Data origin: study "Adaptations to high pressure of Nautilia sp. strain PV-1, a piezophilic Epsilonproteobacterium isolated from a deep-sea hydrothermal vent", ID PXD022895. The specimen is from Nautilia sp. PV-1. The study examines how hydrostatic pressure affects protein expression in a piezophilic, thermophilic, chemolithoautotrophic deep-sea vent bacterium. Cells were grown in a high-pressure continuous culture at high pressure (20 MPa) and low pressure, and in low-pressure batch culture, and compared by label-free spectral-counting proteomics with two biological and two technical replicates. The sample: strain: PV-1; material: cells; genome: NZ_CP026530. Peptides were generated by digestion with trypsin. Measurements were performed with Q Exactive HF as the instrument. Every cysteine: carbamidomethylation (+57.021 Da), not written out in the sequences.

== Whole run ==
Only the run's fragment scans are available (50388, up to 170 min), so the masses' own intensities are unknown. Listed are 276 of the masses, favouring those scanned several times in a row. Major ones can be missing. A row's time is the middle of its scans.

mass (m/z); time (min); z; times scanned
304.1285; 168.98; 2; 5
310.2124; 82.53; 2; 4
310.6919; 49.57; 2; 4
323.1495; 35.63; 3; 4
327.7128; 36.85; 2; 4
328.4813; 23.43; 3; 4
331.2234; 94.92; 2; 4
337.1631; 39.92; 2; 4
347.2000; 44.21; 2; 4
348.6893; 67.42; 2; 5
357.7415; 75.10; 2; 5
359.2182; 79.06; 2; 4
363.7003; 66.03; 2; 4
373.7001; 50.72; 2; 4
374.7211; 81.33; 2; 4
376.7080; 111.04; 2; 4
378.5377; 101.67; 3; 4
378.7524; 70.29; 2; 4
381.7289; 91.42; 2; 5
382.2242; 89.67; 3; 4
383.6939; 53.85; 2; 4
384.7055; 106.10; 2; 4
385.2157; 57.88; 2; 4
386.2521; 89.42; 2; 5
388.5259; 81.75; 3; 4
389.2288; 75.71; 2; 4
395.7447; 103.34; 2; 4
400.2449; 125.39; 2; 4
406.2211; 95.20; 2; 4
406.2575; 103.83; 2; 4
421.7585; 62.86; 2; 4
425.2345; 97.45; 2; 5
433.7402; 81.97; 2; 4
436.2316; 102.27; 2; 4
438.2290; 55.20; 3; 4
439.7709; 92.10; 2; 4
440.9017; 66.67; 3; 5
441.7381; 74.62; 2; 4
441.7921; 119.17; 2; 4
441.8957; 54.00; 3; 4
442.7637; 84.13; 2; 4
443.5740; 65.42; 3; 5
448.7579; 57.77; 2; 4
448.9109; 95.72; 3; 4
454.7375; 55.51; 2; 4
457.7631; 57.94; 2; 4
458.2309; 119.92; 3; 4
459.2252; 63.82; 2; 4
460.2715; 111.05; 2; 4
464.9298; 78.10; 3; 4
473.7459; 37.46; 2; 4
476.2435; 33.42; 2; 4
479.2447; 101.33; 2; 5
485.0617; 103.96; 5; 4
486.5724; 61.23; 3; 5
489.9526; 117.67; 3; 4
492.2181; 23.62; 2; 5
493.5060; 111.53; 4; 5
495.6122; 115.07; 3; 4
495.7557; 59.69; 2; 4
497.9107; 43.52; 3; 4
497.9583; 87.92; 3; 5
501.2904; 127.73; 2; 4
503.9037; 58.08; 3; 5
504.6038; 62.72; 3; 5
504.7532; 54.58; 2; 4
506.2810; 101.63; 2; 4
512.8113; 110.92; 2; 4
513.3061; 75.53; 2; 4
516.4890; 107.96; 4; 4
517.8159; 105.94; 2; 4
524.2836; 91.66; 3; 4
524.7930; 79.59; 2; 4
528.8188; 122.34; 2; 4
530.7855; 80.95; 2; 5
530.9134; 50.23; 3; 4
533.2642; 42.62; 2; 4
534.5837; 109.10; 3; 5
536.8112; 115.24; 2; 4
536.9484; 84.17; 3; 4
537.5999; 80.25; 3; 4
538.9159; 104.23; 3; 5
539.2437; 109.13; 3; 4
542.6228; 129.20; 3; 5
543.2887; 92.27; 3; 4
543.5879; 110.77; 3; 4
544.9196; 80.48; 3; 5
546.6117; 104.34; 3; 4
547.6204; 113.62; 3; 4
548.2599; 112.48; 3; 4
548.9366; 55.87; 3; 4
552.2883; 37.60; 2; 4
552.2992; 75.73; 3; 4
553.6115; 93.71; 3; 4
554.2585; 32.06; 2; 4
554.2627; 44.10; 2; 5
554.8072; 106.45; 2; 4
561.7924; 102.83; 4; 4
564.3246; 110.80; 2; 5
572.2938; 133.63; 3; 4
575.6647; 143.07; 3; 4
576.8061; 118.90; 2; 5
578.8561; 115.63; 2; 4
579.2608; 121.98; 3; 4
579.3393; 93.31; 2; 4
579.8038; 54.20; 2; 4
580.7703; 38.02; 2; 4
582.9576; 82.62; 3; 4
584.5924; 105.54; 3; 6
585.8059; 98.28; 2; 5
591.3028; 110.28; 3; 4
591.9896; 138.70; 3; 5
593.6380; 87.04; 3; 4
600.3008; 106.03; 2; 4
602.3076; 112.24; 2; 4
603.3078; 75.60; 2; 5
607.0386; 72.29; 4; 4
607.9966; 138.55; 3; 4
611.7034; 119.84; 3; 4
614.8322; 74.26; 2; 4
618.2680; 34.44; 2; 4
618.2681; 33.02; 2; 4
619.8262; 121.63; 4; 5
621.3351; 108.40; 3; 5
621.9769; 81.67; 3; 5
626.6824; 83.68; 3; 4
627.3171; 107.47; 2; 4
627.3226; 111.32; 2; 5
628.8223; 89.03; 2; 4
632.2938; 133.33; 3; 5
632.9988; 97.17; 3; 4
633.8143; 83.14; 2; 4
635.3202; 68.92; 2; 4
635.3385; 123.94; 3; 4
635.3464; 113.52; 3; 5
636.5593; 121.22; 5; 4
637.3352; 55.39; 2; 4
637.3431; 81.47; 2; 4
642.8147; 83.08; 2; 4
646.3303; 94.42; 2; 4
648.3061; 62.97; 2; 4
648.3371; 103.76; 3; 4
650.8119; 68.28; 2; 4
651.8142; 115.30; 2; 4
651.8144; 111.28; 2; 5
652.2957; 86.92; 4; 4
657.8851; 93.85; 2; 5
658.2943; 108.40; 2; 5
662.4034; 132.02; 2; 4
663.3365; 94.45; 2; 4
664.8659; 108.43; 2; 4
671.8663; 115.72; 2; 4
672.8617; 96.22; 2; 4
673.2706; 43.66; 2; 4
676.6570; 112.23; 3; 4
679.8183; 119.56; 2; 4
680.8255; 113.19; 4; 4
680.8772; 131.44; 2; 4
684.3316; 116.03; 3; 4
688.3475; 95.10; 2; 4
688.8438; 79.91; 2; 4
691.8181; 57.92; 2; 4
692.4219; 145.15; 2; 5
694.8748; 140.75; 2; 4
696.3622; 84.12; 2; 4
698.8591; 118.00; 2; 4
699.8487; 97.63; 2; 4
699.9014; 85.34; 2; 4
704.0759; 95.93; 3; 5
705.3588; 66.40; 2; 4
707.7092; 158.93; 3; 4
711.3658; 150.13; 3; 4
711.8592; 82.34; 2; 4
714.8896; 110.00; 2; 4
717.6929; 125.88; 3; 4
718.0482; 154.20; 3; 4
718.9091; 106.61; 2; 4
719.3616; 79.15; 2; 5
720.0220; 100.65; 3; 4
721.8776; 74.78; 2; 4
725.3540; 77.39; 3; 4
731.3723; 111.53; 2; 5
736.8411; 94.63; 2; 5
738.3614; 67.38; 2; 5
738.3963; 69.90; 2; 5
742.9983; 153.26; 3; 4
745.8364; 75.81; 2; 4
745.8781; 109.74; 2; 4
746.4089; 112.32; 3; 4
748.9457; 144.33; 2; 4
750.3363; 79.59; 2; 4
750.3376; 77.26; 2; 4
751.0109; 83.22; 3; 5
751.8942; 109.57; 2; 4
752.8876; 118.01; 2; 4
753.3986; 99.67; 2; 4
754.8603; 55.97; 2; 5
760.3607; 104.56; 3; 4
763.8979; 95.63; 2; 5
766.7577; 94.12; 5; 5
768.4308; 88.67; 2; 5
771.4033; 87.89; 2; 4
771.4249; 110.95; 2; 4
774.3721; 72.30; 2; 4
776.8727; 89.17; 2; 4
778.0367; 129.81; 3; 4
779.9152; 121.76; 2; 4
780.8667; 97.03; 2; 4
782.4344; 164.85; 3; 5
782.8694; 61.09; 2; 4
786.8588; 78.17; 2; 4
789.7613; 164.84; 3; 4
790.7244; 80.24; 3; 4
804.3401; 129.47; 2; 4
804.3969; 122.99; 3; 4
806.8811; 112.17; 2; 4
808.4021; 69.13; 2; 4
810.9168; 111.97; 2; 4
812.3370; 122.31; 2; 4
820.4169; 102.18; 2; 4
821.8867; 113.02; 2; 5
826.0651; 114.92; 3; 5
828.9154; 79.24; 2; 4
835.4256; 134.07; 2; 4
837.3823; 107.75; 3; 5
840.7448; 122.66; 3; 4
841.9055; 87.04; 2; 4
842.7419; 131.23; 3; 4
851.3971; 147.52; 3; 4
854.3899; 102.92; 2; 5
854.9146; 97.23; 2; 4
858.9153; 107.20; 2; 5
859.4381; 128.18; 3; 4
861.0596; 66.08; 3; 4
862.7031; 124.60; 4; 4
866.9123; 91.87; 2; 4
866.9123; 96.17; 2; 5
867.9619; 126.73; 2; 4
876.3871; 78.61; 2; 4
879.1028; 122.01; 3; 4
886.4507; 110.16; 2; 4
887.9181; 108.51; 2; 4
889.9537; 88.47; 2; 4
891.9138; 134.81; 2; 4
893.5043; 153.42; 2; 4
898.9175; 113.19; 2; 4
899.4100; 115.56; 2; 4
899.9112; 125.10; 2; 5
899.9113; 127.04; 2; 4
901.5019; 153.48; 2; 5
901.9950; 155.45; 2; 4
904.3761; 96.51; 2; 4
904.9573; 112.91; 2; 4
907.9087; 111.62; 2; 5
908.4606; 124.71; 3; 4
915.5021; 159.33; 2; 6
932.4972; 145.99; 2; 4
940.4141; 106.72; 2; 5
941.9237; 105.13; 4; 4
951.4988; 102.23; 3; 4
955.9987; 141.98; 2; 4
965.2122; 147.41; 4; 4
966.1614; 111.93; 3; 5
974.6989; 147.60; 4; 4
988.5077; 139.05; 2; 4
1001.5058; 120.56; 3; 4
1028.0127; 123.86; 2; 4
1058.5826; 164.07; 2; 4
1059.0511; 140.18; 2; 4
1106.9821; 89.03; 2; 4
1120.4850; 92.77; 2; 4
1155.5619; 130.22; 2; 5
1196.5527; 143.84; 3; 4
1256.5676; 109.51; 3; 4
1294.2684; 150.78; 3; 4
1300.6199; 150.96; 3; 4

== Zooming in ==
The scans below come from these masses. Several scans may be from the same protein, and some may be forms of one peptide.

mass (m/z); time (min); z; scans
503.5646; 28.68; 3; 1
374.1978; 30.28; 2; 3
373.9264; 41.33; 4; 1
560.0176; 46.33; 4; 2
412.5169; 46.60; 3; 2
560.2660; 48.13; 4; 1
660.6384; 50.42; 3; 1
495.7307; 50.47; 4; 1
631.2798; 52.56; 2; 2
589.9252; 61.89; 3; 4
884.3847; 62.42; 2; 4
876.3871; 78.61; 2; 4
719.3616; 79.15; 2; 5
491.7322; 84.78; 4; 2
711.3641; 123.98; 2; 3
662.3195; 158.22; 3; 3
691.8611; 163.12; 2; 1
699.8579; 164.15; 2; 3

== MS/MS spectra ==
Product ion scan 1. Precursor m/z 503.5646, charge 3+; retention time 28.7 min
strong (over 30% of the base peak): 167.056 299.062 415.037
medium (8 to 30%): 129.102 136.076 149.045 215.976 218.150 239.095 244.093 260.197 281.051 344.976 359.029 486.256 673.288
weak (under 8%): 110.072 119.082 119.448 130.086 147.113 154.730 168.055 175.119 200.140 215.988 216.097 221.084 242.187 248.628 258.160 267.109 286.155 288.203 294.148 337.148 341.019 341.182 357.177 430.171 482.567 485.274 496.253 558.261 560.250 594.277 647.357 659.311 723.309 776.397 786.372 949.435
Assignment: TREGNDLYHEM(ox)K 99%
Source protein: ATP synthase subunit beta (atpD, B9L7Y7, Nautilia profundicola)
Interpreted peaks: y1 (147.113); y2 (294.148); y4 (560.250); y5 (723.309); b5 (558.261); b6 (673.288); b6(2+) (337.148); b7 (786.372); b8 (949.435); y1-H2O (129.102); y1-NH3 (130.086); y4-CH4SO (496.253); y5-CH4SO (659.311); Imm-H (110.072); Imm-Y (136.076)

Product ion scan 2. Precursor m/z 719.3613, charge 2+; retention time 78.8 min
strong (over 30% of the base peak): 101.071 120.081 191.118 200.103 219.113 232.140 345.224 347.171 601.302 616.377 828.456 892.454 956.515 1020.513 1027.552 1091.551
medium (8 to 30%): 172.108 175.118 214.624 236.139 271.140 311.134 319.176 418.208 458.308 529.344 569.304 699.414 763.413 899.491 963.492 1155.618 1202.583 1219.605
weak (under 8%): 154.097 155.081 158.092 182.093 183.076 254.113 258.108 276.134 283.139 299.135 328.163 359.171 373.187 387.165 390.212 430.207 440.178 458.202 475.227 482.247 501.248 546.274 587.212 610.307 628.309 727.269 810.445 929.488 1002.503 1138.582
Assignment: FAQAGAEM(ox)SALLGR 99%
Source protein: ATP synthase subunit beta (atpD, B9L7Y7, Nautilia profundicola)
Interpreted peaks: y1 (175.118); y2 (232.140); y3 (345.224); y4 (458.308); y5 (529.344); y6 (616.377); y7 (763.413); y8 (892.454); y9 (963.492); y9(2+) (482.247); y10 (1020.513); y11 (1091.551); y12 (1219.605); y12(2+) (610.307); b2 (219.113); b3 (347.171); b4 (418.208); b5 (475.227); y1-NH3 (158.092); y7-CH4SO (699.414); y8-CH4SO (828.456); y9-CH4SO (899.491); y10-CH4SO (956.515); y10-H2O (1002.503); y11-CH4SO (1027.552); y12-CH4SO (1155.618); y12-NH3 (1202.583); y12-H2O(2+) (601.302); b5-NH3 (458.202); a2 (191.118); a3 (319.176); a4 (390.212); int. AQ-CO (172.108); int. AQ (200.103); int. GAE (258.108); int. AQA (271.140); int. AQAG (328.163); Imm-Q (101.071); Imm-F (120.081)

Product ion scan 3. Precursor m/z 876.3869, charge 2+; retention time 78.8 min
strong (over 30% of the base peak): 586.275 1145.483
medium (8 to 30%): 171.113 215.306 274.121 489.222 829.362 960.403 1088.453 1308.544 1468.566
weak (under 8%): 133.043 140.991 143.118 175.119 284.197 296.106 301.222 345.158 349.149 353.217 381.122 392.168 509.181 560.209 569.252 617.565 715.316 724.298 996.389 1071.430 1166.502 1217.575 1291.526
Assignment: VALCYGQMNEPPGCR 99%
Source protein: ATP synthase subunit beta (atpD, B9L7Y7, Nautilia profundicola)
Interpreted peaks: y1 (175.119); y3 (392.168); y4 (489.222); y5 (586.275); y6 (715.316); y7 (829.362); y8 (960.403); y9 (1088.453); y10 (1145.483); y11 (1308.544); y12 (1468.566); b2 (171.113); b3 (284.197); b10 (1166.502); y5-NH3 (569.252); y9-NH3 (1071.430); y11-NH3 (1291.526); a2 (143.118); int. LC (274.121); int. ALC (345.158); int. YGQ (349.149); int. CYG (381.122); int. CYGQ (509.181); Imm-C(cam) (133.043)

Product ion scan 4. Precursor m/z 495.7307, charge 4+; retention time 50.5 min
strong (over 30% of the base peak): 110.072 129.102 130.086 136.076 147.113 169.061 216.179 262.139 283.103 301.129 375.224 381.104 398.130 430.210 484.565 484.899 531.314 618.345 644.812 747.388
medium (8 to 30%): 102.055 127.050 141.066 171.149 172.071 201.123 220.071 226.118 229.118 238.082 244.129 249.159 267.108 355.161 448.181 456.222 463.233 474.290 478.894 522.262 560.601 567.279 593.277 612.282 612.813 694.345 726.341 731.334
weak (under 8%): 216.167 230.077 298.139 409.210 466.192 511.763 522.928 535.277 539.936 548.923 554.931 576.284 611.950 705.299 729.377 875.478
Assignment: EGNDLYHEM(ox)KESGVLDK 99%
Source protein: ATP synthase subunit beta (atpD, B9L7Y7, Nautilia profundicola)
Interpreted peaks: y1 (147.113); y2 (262.139); y3 (375.224); y4 (474.290); y5 (531.314); y6 (618.345); y7 (747.388); y8 (875.478); y9(2+) (511.763); y10(2+) (576.284); y11(2+) (644.812); y11(3+) (430.210); y12(2+) (726.341); y12(3+) (484.565); y13(3+) (522.262); y14(3+) (560.601); y1-H2O (129.102); y1-NH3 (130.086); y2-H2O (244.129); y7-H2O (729.377); y10-H2O(2+) (567.279); y11-CH4SO(2+) (612.813); y12-CH4SO(2+) (694.345); b2-H2O (169.061); b3-H2O (283.103); b4-H2O (398.130); a1 (102.055); int. GN (172.071); int. DL-CO (201.123); int. DL (229.118); int. ND (230.077); int. HE (267.108); int. YH (301.129); Imm-H (110.072); Imm-Y (136.076); y12(3+)+i (484.899)

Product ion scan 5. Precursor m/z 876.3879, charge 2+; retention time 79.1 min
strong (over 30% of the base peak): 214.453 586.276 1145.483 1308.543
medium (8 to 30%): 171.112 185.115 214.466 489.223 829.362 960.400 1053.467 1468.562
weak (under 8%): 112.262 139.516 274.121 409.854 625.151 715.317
The same precursor as scan 3 and at about the same time. Recurring here: that scan's y4, y5, y6, y7, y8, y10, y11 and y12.
Assignment: VALCYGQMNEPPGCR 99%
Source protein: ATP synthase subunit beta (atpD, B9L7Y7, Nautilia profundicola)
Interpreted peaks: y4 (489.223); y5 (586.276); y6 (715.317); y7 (829.362); y8 (960.400); y10 (1145.483); y11 (1308.543); y12 (1468.562); b2 (171.112); int. LC (274.121)

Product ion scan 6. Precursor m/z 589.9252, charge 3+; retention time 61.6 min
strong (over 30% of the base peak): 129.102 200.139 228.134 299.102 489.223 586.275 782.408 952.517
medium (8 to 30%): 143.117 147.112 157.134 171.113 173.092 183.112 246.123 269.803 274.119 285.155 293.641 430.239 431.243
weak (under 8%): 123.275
Relative to scan 5, this peptide measures about 15.99 Da heavier. The peaks in common include that scan's b2, y4 and y5.
Assignment: VALCYGQM(ox)NEPPGCR 60%
Source protein: ATP synthase subunit beta (atpD, B9L7Y7, Nautilia profundicola), if the peptide is right
Interpreted peaks: y4 (489.223); y5 (586.275); y5(2+) (293.641); b2 (171.113); a2 (143.117)

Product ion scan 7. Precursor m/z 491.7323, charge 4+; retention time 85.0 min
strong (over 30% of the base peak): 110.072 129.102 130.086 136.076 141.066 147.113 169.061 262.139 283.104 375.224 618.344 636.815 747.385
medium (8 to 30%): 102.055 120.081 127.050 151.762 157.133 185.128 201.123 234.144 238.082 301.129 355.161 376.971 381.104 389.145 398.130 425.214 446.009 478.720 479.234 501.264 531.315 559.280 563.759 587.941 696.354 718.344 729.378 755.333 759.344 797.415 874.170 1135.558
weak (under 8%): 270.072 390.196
Relative to scan 4, the neutral mass is about 15.99 Da lighter. The peaks in common include that scan's y1, y2, y3, y5, y6 and y7. Moved by the same mass, divided by the ion's charge: scan 4's y11(2+) to 636.815, y12(2+) to 718.344, y12(3+) to 479.234.
Assignment: EGNDLYHEMKESGVLDK 99%
Source protein: ATP synthase subunit beta (atpD, B9L7Y7, Nautilia profundicola)
Interpreted peaks: y1 (147.113); y2 (262.139); y3 (375.224); y5 (531.315); y6 (618.344); y7 (747.385); y10 (1135.558); y11(2+) (636.815); y12(2+) (718.344); y12(3+) (479.234); y1-H2O (129.102); y1-NH3 (130.086); y7-H2O (729.378); y10-H2O(2+) (559.280); b2-H2O (169.061); b3-H2O (283.104); b4-H2O (398.130); a1 (102.055); int. YH (301.129); Imm-H (110.072); Imm-Y (136.076)

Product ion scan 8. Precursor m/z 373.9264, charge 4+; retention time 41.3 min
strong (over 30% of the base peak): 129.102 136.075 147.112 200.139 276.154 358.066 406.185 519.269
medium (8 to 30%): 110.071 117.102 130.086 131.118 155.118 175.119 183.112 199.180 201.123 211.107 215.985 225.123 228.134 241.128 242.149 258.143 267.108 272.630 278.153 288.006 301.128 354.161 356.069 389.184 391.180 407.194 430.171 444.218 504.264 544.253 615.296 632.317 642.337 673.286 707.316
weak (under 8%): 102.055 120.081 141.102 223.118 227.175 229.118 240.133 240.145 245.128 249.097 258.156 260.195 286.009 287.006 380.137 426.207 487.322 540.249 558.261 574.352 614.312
Compared with scan 1, this peptide measures about 16.00 Da lighter. Recurring here: scan 1's b5, b6 and y1. Shifted by that mass: that scan's y2 to 278.153, y4 to 544.253, y5 to 707.316.
Assignment: TREGNDLYHEMK 99%
Source protein: ATP synthase subunit beta (atpD, B9L7Y7, Nautilia profundicola)
Interpreted peaks: y1 (147.112); y2 (278.153); y3 (407.194); y4 (544.253); y4(2+) (272.630); y5 (707.316); y5(2+) (354.161); b2 (258.156); b4 (444.218); b5 (558.261); b6 (673.286); y1-H2O (129.102); y1-NH3 (130.086); y3-H2O (389.184); b2-H2O (240.145); b2-NH3 (241.128); b4-H2O (426.207); b5-H2O (540.249); int. YHE (430.171); Imm-E (102.055); Imm-H (110.071); Imm-Y (136.075)

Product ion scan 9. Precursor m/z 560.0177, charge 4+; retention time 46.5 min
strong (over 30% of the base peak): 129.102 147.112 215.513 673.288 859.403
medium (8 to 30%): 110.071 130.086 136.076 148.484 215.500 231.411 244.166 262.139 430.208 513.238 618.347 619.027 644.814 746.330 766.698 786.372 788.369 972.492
Against scan 4, this peptide measures about 257.15 Da heavier. The peaks in common include that scan's y1, y2, y6, y11(2+) and y11(3+).
Assignment: TREGNDLYHEM(ox)KESGVLDK 90%
Source protein: ATP synthase subunit beta (atpD, B9L7Y7, Nautilia profundicola)
Interpreted peaks: y1 (147.112); y2 (262.139); y6 (618.347); y11(2+) (644.814); y11(3+) (430.208); b6 (673.288); b7 (786.372); y1-H2O (129.102); y1-NH3 (130.086); Imm-H (110.071); Imm-Y (136.076)

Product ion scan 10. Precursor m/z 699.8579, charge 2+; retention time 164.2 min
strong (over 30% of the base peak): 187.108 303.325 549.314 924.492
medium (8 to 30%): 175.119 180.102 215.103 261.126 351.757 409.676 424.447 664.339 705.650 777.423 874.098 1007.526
Assignment: DVLM(ox)FIDNIFR 99%
Source protein: ATP synthase subunit beta (atpD, B9L7Y7, Nautilia profundicola)
Interpreted peaks: y1 (175.119); y4 (549.314); y5 (664.339); y6 (777.423); y7 (924.492); b2 (215.103); y8-CH4SO (1007.526); a2 (187.108); int. LM(ox) (261.126)

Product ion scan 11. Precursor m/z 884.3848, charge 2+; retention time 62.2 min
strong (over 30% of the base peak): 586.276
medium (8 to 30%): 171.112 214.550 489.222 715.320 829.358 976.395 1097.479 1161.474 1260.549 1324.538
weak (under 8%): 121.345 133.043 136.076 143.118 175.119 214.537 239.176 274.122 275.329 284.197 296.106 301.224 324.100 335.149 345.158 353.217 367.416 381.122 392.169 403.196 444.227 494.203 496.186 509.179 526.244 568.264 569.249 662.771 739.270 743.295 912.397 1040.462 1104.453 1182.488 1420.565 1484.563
Against scan 5, the neutral mass is about 15.99 Da heavier. Shared peaks include that scan's b2, y4, y5, y6 and y7. Shifted by that mass: scan 5's y8 to 976.395, y10 to 1161.474, y11 to 1324.538, y12 to 1484.563.
Assignment: VALCYGQM(ox)NEPPGCR 99%
Source protein: ATP synthase subunit beta (atpD, B9L7Y7, Nautilia profundicola)
Interpreted peaks: y1 (175.119); y2 (335.149); y3 (392.169); y4 (489.222); y5 (586.276); y6 (715.320); y7 (829.358); y8 (976.395); y9 (1104.453); y10 (1161.474); y11 (1324.538); y11(2+) (662.771); y12 (1484.563); b2 (171.112); b3 (284.197); b4 (444.227); b10 (1182.488); y5-NH3 (569.249); y8-CH4SO (912.397); y10-CH4SO (1097.479); y12-CH4SO (1420.565); a2 (143.118); int. LC (274.122); int. CY-CO (296.106); int. CY (324.100); int. ALC (345.158); int. CYG (381.122); int. LCYG (494.203); int. YGQM(ox) (496.186); int. CYGQ (509.179); Imm-C(cam) (133.043); Imm-Y (136.076)

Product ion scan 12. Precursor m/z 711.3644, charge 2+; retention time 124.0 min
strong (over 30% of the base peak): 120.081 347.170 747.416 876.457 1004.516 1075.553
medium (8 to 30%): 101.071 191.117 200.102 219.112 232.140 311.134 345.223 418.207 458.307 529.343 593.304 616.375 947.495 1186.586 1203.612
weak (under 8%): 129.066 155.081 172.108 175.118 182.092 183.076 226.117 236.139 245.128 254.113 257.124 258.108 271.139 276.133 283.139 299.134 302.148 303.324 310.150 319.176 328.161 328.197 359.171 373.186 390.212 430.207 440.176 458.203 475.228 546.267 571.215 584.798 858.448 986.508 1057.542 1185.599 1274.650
Relative to scan 2, the neutral mass is about 15.99 Da lighter. Shared peaks include that scan's b4, b5, y1, y2, y3, y4, y5 and y6. Moved by the same mass: scan 2's y7 to 747.416, y8 to 876.457, y9 to 947.495, y10 to 1004.516, y11 to 1075.553.
Assignment: FAQAGAEMSALLGR 99%
Source protein: ATP synthase subunit beta (atpD, B9L7Y7, Nautilia profundicola)
Interpreted peaks: y1 (175.118); y2 (232.140); y3 (345.223); y4 (458.307); y5 (529.343); y6 (616.375); y7 (747.416); y8 (876.457); y9 (947.495); y10 (1004.516); y11 (1075.553); y12 (1203.612); y13 (1274.650); b2 (219.112); b3 (347.170); b4 (418.207); b5 (475.228); b6 (546.267); y3-NH3 (328.197); y8-H2O (858.448); y10-H2O (986.508); y11-H2O (1057.542); y12-H2O (1185.599); y12-NH3 (1186.586); y12-H2O(2+) (593.304); b5-NH3 (458.203); a2 (191.117); a3 (319.176); a4 (390.212); int. AG (129.066); int. AQ-CO (172.108); int. AQ (200.102); int. QAG (257.124); int. GAE (258.108); int. AQA (271.139); int. AQAG (328.161); Imm-Q (101.071); Imm-F (120.081)

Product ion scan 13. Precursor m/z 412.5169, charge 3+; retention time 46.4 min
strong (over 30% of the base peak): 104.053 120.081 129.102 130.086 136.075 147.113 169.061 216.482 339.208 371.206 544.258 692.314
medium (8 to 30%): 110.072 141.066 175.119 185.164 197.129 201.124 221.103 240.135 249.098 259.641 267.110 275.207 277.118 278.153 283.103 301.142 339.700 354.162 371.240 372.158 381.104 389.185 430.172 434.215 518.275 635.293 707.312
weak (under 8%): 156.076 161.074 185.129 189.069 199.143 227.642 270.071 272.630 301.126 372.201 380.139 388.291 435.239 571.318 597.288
Against scan 8, the neutral mass is about 257.15 Da lighter. Shared peaks include that scan's y1, y2, y4, y4(2+), y5 and y5(2+).
Assignment: EGNDLYHEMK 90%
Source protein: ATP synthase subunit beta (atpD, B9L7Y7, Nautilia profundicola)
Interpreted peaks: y1 (147.113); y2 (278.153); y4 (544.258); y4(2+) (272.630); y5 (707.312); y5(2+) (354.162); y1-H2O (129.102); y1-NH3 (130.086); y3-H2O (389.185); b2-H2O (169.061); b3-H2O (283.103); int. YHE (430.172); Imm-M (104.053); Imm-H (110.072); Imm-Y (136.075)

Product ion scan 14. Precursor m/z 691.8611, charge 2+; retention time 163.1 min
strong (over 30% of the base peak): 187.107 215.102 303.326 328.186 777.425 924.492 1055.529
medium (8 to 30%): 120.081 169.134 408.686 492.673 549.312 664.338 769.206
Compared with scan 10, the neutral mass is about 15.99 Da lighter. The peaks in common include scan 10's b2, y4, y5, y6 and y7.
Assignment: DVLMFIDNIFR 99%
Source protein: ATP synthase subunit beta (atpD, B9L7Y7, Nautilia profundicola)
Interpreted peaks: y4 (549.312); y5 (664.338); y6 (777.425); y7 (924.492); y8 (1055.529); b2 (215.102); b3 (328.186); a2 (187.107); Imm-F (120.081)

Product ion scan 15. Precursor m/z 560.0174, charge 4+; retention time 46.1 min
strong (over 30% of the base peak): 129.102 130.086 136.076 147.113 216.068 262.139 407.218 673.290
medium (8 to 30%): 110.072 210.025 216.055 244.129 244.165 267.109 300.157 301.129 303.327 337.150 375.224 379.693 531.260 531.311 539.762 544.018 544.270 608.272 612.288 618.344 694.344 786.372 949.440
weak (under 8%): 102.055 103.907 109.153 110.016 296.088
Same precursor as scan 9 and at about the same time. Recurring here: scan 9's b6, b7, y1, y2 and y6.
Assignment: TREGNDLYHEM(ox)KESGVLDK 99%
Source protein: ATP synthase subunit beta (atpD, B9L7Y7, Nautilia profundicola)
Interpreted peaks: y1 (147.113); y2 (262.139); y3 (375.224); y5 (531.311); y6 (618.344); b6 (673.290); b6(2+) (337.150); b7 (786.372); b8 (949.440); b10(2+) (608.272); y1-H2O (129.102); y1-NH3 (130.086); y2-H2O (244.129); p-CH4SO(4+) (544.018); int. HE (267.109); int. YH (301.129); Imm-E (102.055); Imm-H (110.072); Imm-Y (136.076); p-CH4SO(4+)+i (544.270)

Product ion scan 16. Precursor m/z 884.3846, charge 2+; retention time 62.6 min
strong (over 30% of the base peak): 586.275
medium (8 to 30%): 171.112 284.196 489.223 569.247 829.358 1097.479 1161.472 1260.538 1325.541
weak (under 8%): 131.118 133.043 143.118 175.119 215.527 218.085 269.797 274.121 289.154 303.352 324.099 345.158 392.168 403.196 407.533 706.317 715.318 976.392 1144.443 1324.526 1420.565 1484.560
Same precursor as scan 11 and at about the same time. Shared peaks include scan 11's y4, y5, y6, y7, y8, y10, y11 and y12.
Assignment: VALCYGQM(ox)NEPPGCR 99%
Source protein: ATP synthase subunit beta (atpD, B9L7Y7, Nautilia profundicola)
Interpreted peaks: y1 (175.119); y3 (392.168); y4 (489.223); y5 (586.275); y6 (715.318); y7 (829.358); y8 (976.392); y10 (1161.472); y11 (1324.526); y12 (1484.560); b2 (171.112); b3 (284.196); y5-NH3 (569.247); y10-CH4SO (1097.479); y10-NH3 (1144.443); y11-CH4SO (1260.538); y12-CH4SO (1420.565); a2 (143.118); int. LC (274.121); int. CY (324.099); int. ALC (345.158); Imm-C(cam) (133.043)

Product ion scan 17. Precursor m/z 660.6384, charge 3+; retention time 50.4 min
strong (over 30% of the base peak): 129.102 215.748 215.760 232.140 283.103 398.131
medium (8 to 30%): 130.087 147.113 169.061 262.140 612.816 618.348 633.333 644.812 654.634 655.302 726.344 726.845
The same neutral mass as scan 4, at another charge and at about the same time. Recurring here: that scan's y1, y2, y6, y11(2+) and y12(2+).
Assignment: EGNDLYHEM(ox)KESGVLDK 90%
Source protein: ATP synthase subunit beta (atpD, B9L7Y7, Nautilia profundicola)
Interpreted peaks: y1 (147.113); y2 (262.140); y6 (618.348); y11(2+) (644.812); y12(2+) (726.344); y1-H2O (129.102); y1-NH3 (130.087); y11-CH4SO(2+) (612.816); b2-H2O (169.061); b3-H2O (283.103); b4-H2O (398.131); p-H2O(3+) (654.634); y12(2+)+i (726.845)

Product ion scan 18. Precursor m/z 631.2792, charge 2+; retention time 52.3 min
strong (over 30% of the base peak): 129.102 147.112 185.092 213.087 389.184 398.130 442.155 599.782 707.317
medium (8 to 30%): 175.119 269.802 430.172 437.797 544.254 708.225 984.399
Compared with scan 13, the neutral mass is about 26.01 Da heavier. Shared peaks include scan 13's y1, y4 and y5.
Assignment: (+26)-EGNDLYHEMK 90%
Source protein: ATP synthase subunit beta (atpD, B9L7Y7, Nautilia profundicola)
Interpreted peaks: y1 (147.112); y4 (544.254); y5 (707.317); b2 (213.087); b4 (442.155); b8 (984.399); y1-H2O (129.102); y3-H2O (389.184); a2 (185.092); int. YHE (430.172)

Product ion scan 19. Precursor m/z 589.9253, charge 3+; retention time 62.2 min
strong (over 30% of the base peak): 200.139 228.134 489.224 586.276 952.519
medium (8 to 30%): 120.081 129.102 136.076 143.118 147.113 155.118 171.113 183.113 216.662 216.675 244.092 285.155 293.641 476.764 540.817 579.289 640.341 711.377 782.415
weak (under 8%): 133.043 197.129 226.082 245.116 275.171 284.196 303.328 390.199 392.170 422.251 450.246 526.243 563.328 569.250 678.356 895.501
The same neutral mass as scan 16, in a different charge state and at about the same time. Shared peaks include scan 16's b2, b3, y3, y4 and y5.
Assignment: VALCYGQM(ox)NEPPGCR 90%
Source protein: ATP synthase subunit beta (atpD, B9L7Y7, Nautilia profundicola)
Interpreted peaks: y3 (392.170); y4 (489.224); y4(2+) (245.116); y5 (586.276); y5(2+) (293.641); b2 (171.113); b3 (284.196); y5-NH3 (569.250); a2 (143.118); Imm-C(cam) (133.043); Imm-Y (136.076)
Another precursor seems to contribute: NIGIAAHIDAGK, 2+, precursor 590.33. Ions: y1 (147.113); b2 (228.134); y3 (275.171); b3 (285.155); y4 (390.199); y6 (640.341); y7 (711.377); y8 (782.415); y9 (895.501); y10 (952.519)

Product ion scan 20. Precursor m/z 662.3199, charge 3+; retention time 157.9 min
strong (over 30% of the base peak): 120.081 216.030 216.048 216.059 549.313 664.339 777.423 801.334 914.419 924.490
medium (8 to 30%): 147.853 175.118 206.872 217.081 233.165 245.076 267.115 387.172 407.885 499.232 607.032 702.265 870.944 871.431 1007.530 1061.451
Against scan 10, the neutral mass is about 586.24 Da heavier. The peaks in common include that scan's y1, y4, y5, y6 and y7. Moved by the same mass: that scan's b2 to 801.334 (b7 here).
Assignment: DEEGRDVLM(ox)FIDNIFR 99%
Source protein: ATP synthase subunit beta (atpD, B9L7Y7, Nautilia profundicola)
Interpreted peaks: y1 (175.118); y4 (549.313); y5 (664.339); y6 (777.423); y7 (924.490); y14(2+) (870.944); b2 (245.076); b6 (702.265); b7 (801.334); b8 (914.419); b9 (1061.451); y8-CH4SO (1007.530); a2 (217.081); Imm-F (120.081)

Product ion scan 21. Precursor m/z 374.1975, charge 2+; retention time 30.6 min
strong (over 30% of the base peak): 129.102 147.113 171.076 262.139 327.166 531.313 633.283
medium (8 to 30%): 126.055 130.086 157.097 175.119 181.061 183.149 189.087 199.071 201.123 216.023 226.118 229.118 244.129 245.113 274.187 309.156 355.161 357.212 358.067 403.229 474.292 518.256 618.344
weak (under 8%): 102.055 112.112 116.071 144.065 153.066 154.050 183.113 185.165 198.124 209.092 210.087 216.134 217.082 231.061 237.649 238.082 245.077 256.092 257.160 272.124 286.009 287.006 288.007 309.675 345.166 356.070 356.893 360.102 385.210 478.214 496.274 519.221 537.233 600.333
Compared with scan 7, the neutral mass is about 1216.52 Da lighter. The peaks in common include that scan's y1, y2, y5 and y6.
Assignment: ESGVLDK 95%
Source protein: ATP synthase subunit beta (atpD, B9L7Y7, Nautilia profundicola)
Interpreted peaks: y1 (147.113); y2 (262.139); y4 (474.292); y4(2+) (237.649); y5 (531.313); y6 (618.344); y6(2+) (309.675); b2 (217.082); y1-H2O (129.102); y1-NH3 (130.086); y2-H2O (244.129); y2-NH3 (245.113); y3-H2O (357.212); y6-H2O (600.333); b2-H2O (199.071); b3-H2O (256.092); b4-H2O (355.161); a1 (102.055); a2 (189.087); int. GVLD (385.210)

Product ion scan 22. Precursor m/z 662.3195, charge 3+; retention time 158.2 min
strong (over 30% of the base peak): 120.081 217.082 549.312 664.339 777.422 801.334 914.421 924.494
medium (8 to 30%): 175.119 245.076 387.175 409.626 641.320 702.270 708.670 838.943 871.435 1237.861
The same precursor as scan 20 and at about the same time. Shared peaks include that scan's b6, b7, b8, y1, y4, y5, y6 and y7.
Assignment: DEEGRDVLM(ox)FIDNIFR 99%
Source protein: ATP synthase subunit beta (atpD, B9L7Y7, Nautilia profundicola)
Interpreted peaks: y1 (175.119); y4 (549.312); y5 (664.339); y6 (777.422); y7 (924.494); b2 (245.076); b6 (702.270); b7 (801.334); b8 (914.421); a2 (217.082); Imm-F (120.081)

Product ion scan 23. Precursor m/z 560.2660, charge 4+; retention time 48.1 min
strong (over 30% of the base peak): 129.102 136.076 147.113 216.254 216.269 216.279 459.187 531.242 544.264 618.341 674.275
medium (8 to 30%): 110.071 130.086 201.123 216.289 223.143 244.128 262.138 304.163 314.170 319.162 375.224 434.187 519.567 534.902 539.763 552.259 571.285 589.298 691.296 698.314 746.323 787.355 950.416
Relative to scan 9, this peptide measures about 0.99 Da heavier. Recurring here: scan 9's y1, y2 and y6. Shifted by that mass: scan 9's b6 to 674.275, b7 to 787.355.
Assignment: TREGN(deam)DLYHEM(ox)KESGVLDK 80%
Source protein: ATP synthase subunit beta (atpD, B9L7Y7, Nautilia profundicola), if the peptide is right
Interpreted peaks: y1 (147.113); y2 (262.138); y3 (375.224); y6 (618.341); b6 (674.275); b7 (787.355); b8 (950.416); b12(2+) (746.323); y1-H2O (129.102); y1-NH3 (130.086); y2-H2O (244.128); p-CH4SO(4+) (544.264); Imm-H (110.071); Imm-Y (136.076)

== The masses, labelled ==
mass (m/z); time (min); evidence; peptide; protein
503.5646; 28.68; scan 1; TREGNDLYHEM(ox)K; atpD
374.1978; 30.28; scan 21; ESGVLDK; atpD
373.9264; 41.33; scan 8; TREGNDLYHEMK; atpD
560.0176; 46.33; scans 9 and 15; TREGNDLYHEM(ox)KESGVLDK; atpD
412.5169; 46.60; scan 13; EGNDLYHEMK; atpD
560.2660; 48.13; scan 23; TREGN(deam)DLYHEM(ox)KESGVLDK (uncertain); atpD, if the peptide is right
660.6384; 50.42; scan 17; EGNDLYHEM(ox)KESGVLDK; atpD
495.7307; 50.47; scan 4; EGNDLYHEM(ox)KESGVLDK; atpD
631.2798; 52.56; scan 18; (+26)-EGNDLYHEMK; atpD
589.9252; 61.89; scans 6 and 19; VALCYGQM(ox)NEPPGCR; atpD
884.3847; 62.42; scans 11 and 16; VALCYGQM(ox)NEPPGCR; atpD
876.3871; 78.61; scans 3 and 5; VALCYGQMNEPPGCR; atpD
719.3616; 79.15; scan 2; FAQAGAEM(ox)SALLGR; atpD
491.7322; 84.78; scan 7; EGNDLYHEMKESGVLDK; atpD
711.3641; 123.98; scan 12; FAQAGAEMSALLGR; atpD
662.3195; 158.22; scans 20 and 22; DEEGRDVLM(ox)FIDNIFR; atpD
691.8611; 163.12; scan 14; DVLMFIDNIFR; atpD
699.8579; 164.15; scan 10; DVLM(ox)FIDNIFR; atpD

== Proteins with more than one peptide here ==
- Scans 1, 2, 3, 4, 5, 7, 8, 9, 10, 11, 12, 13, 14, 15, 16, 17, 18, 19, 20, 21 and 22: 9 peptides of ATP synthase subunit beta (atpD, B9L7Y7, Nautilia profundicola). These scans cover residues 187-220 and 236-265 of its 468 residues. Scans 6 and 23 may belong here too.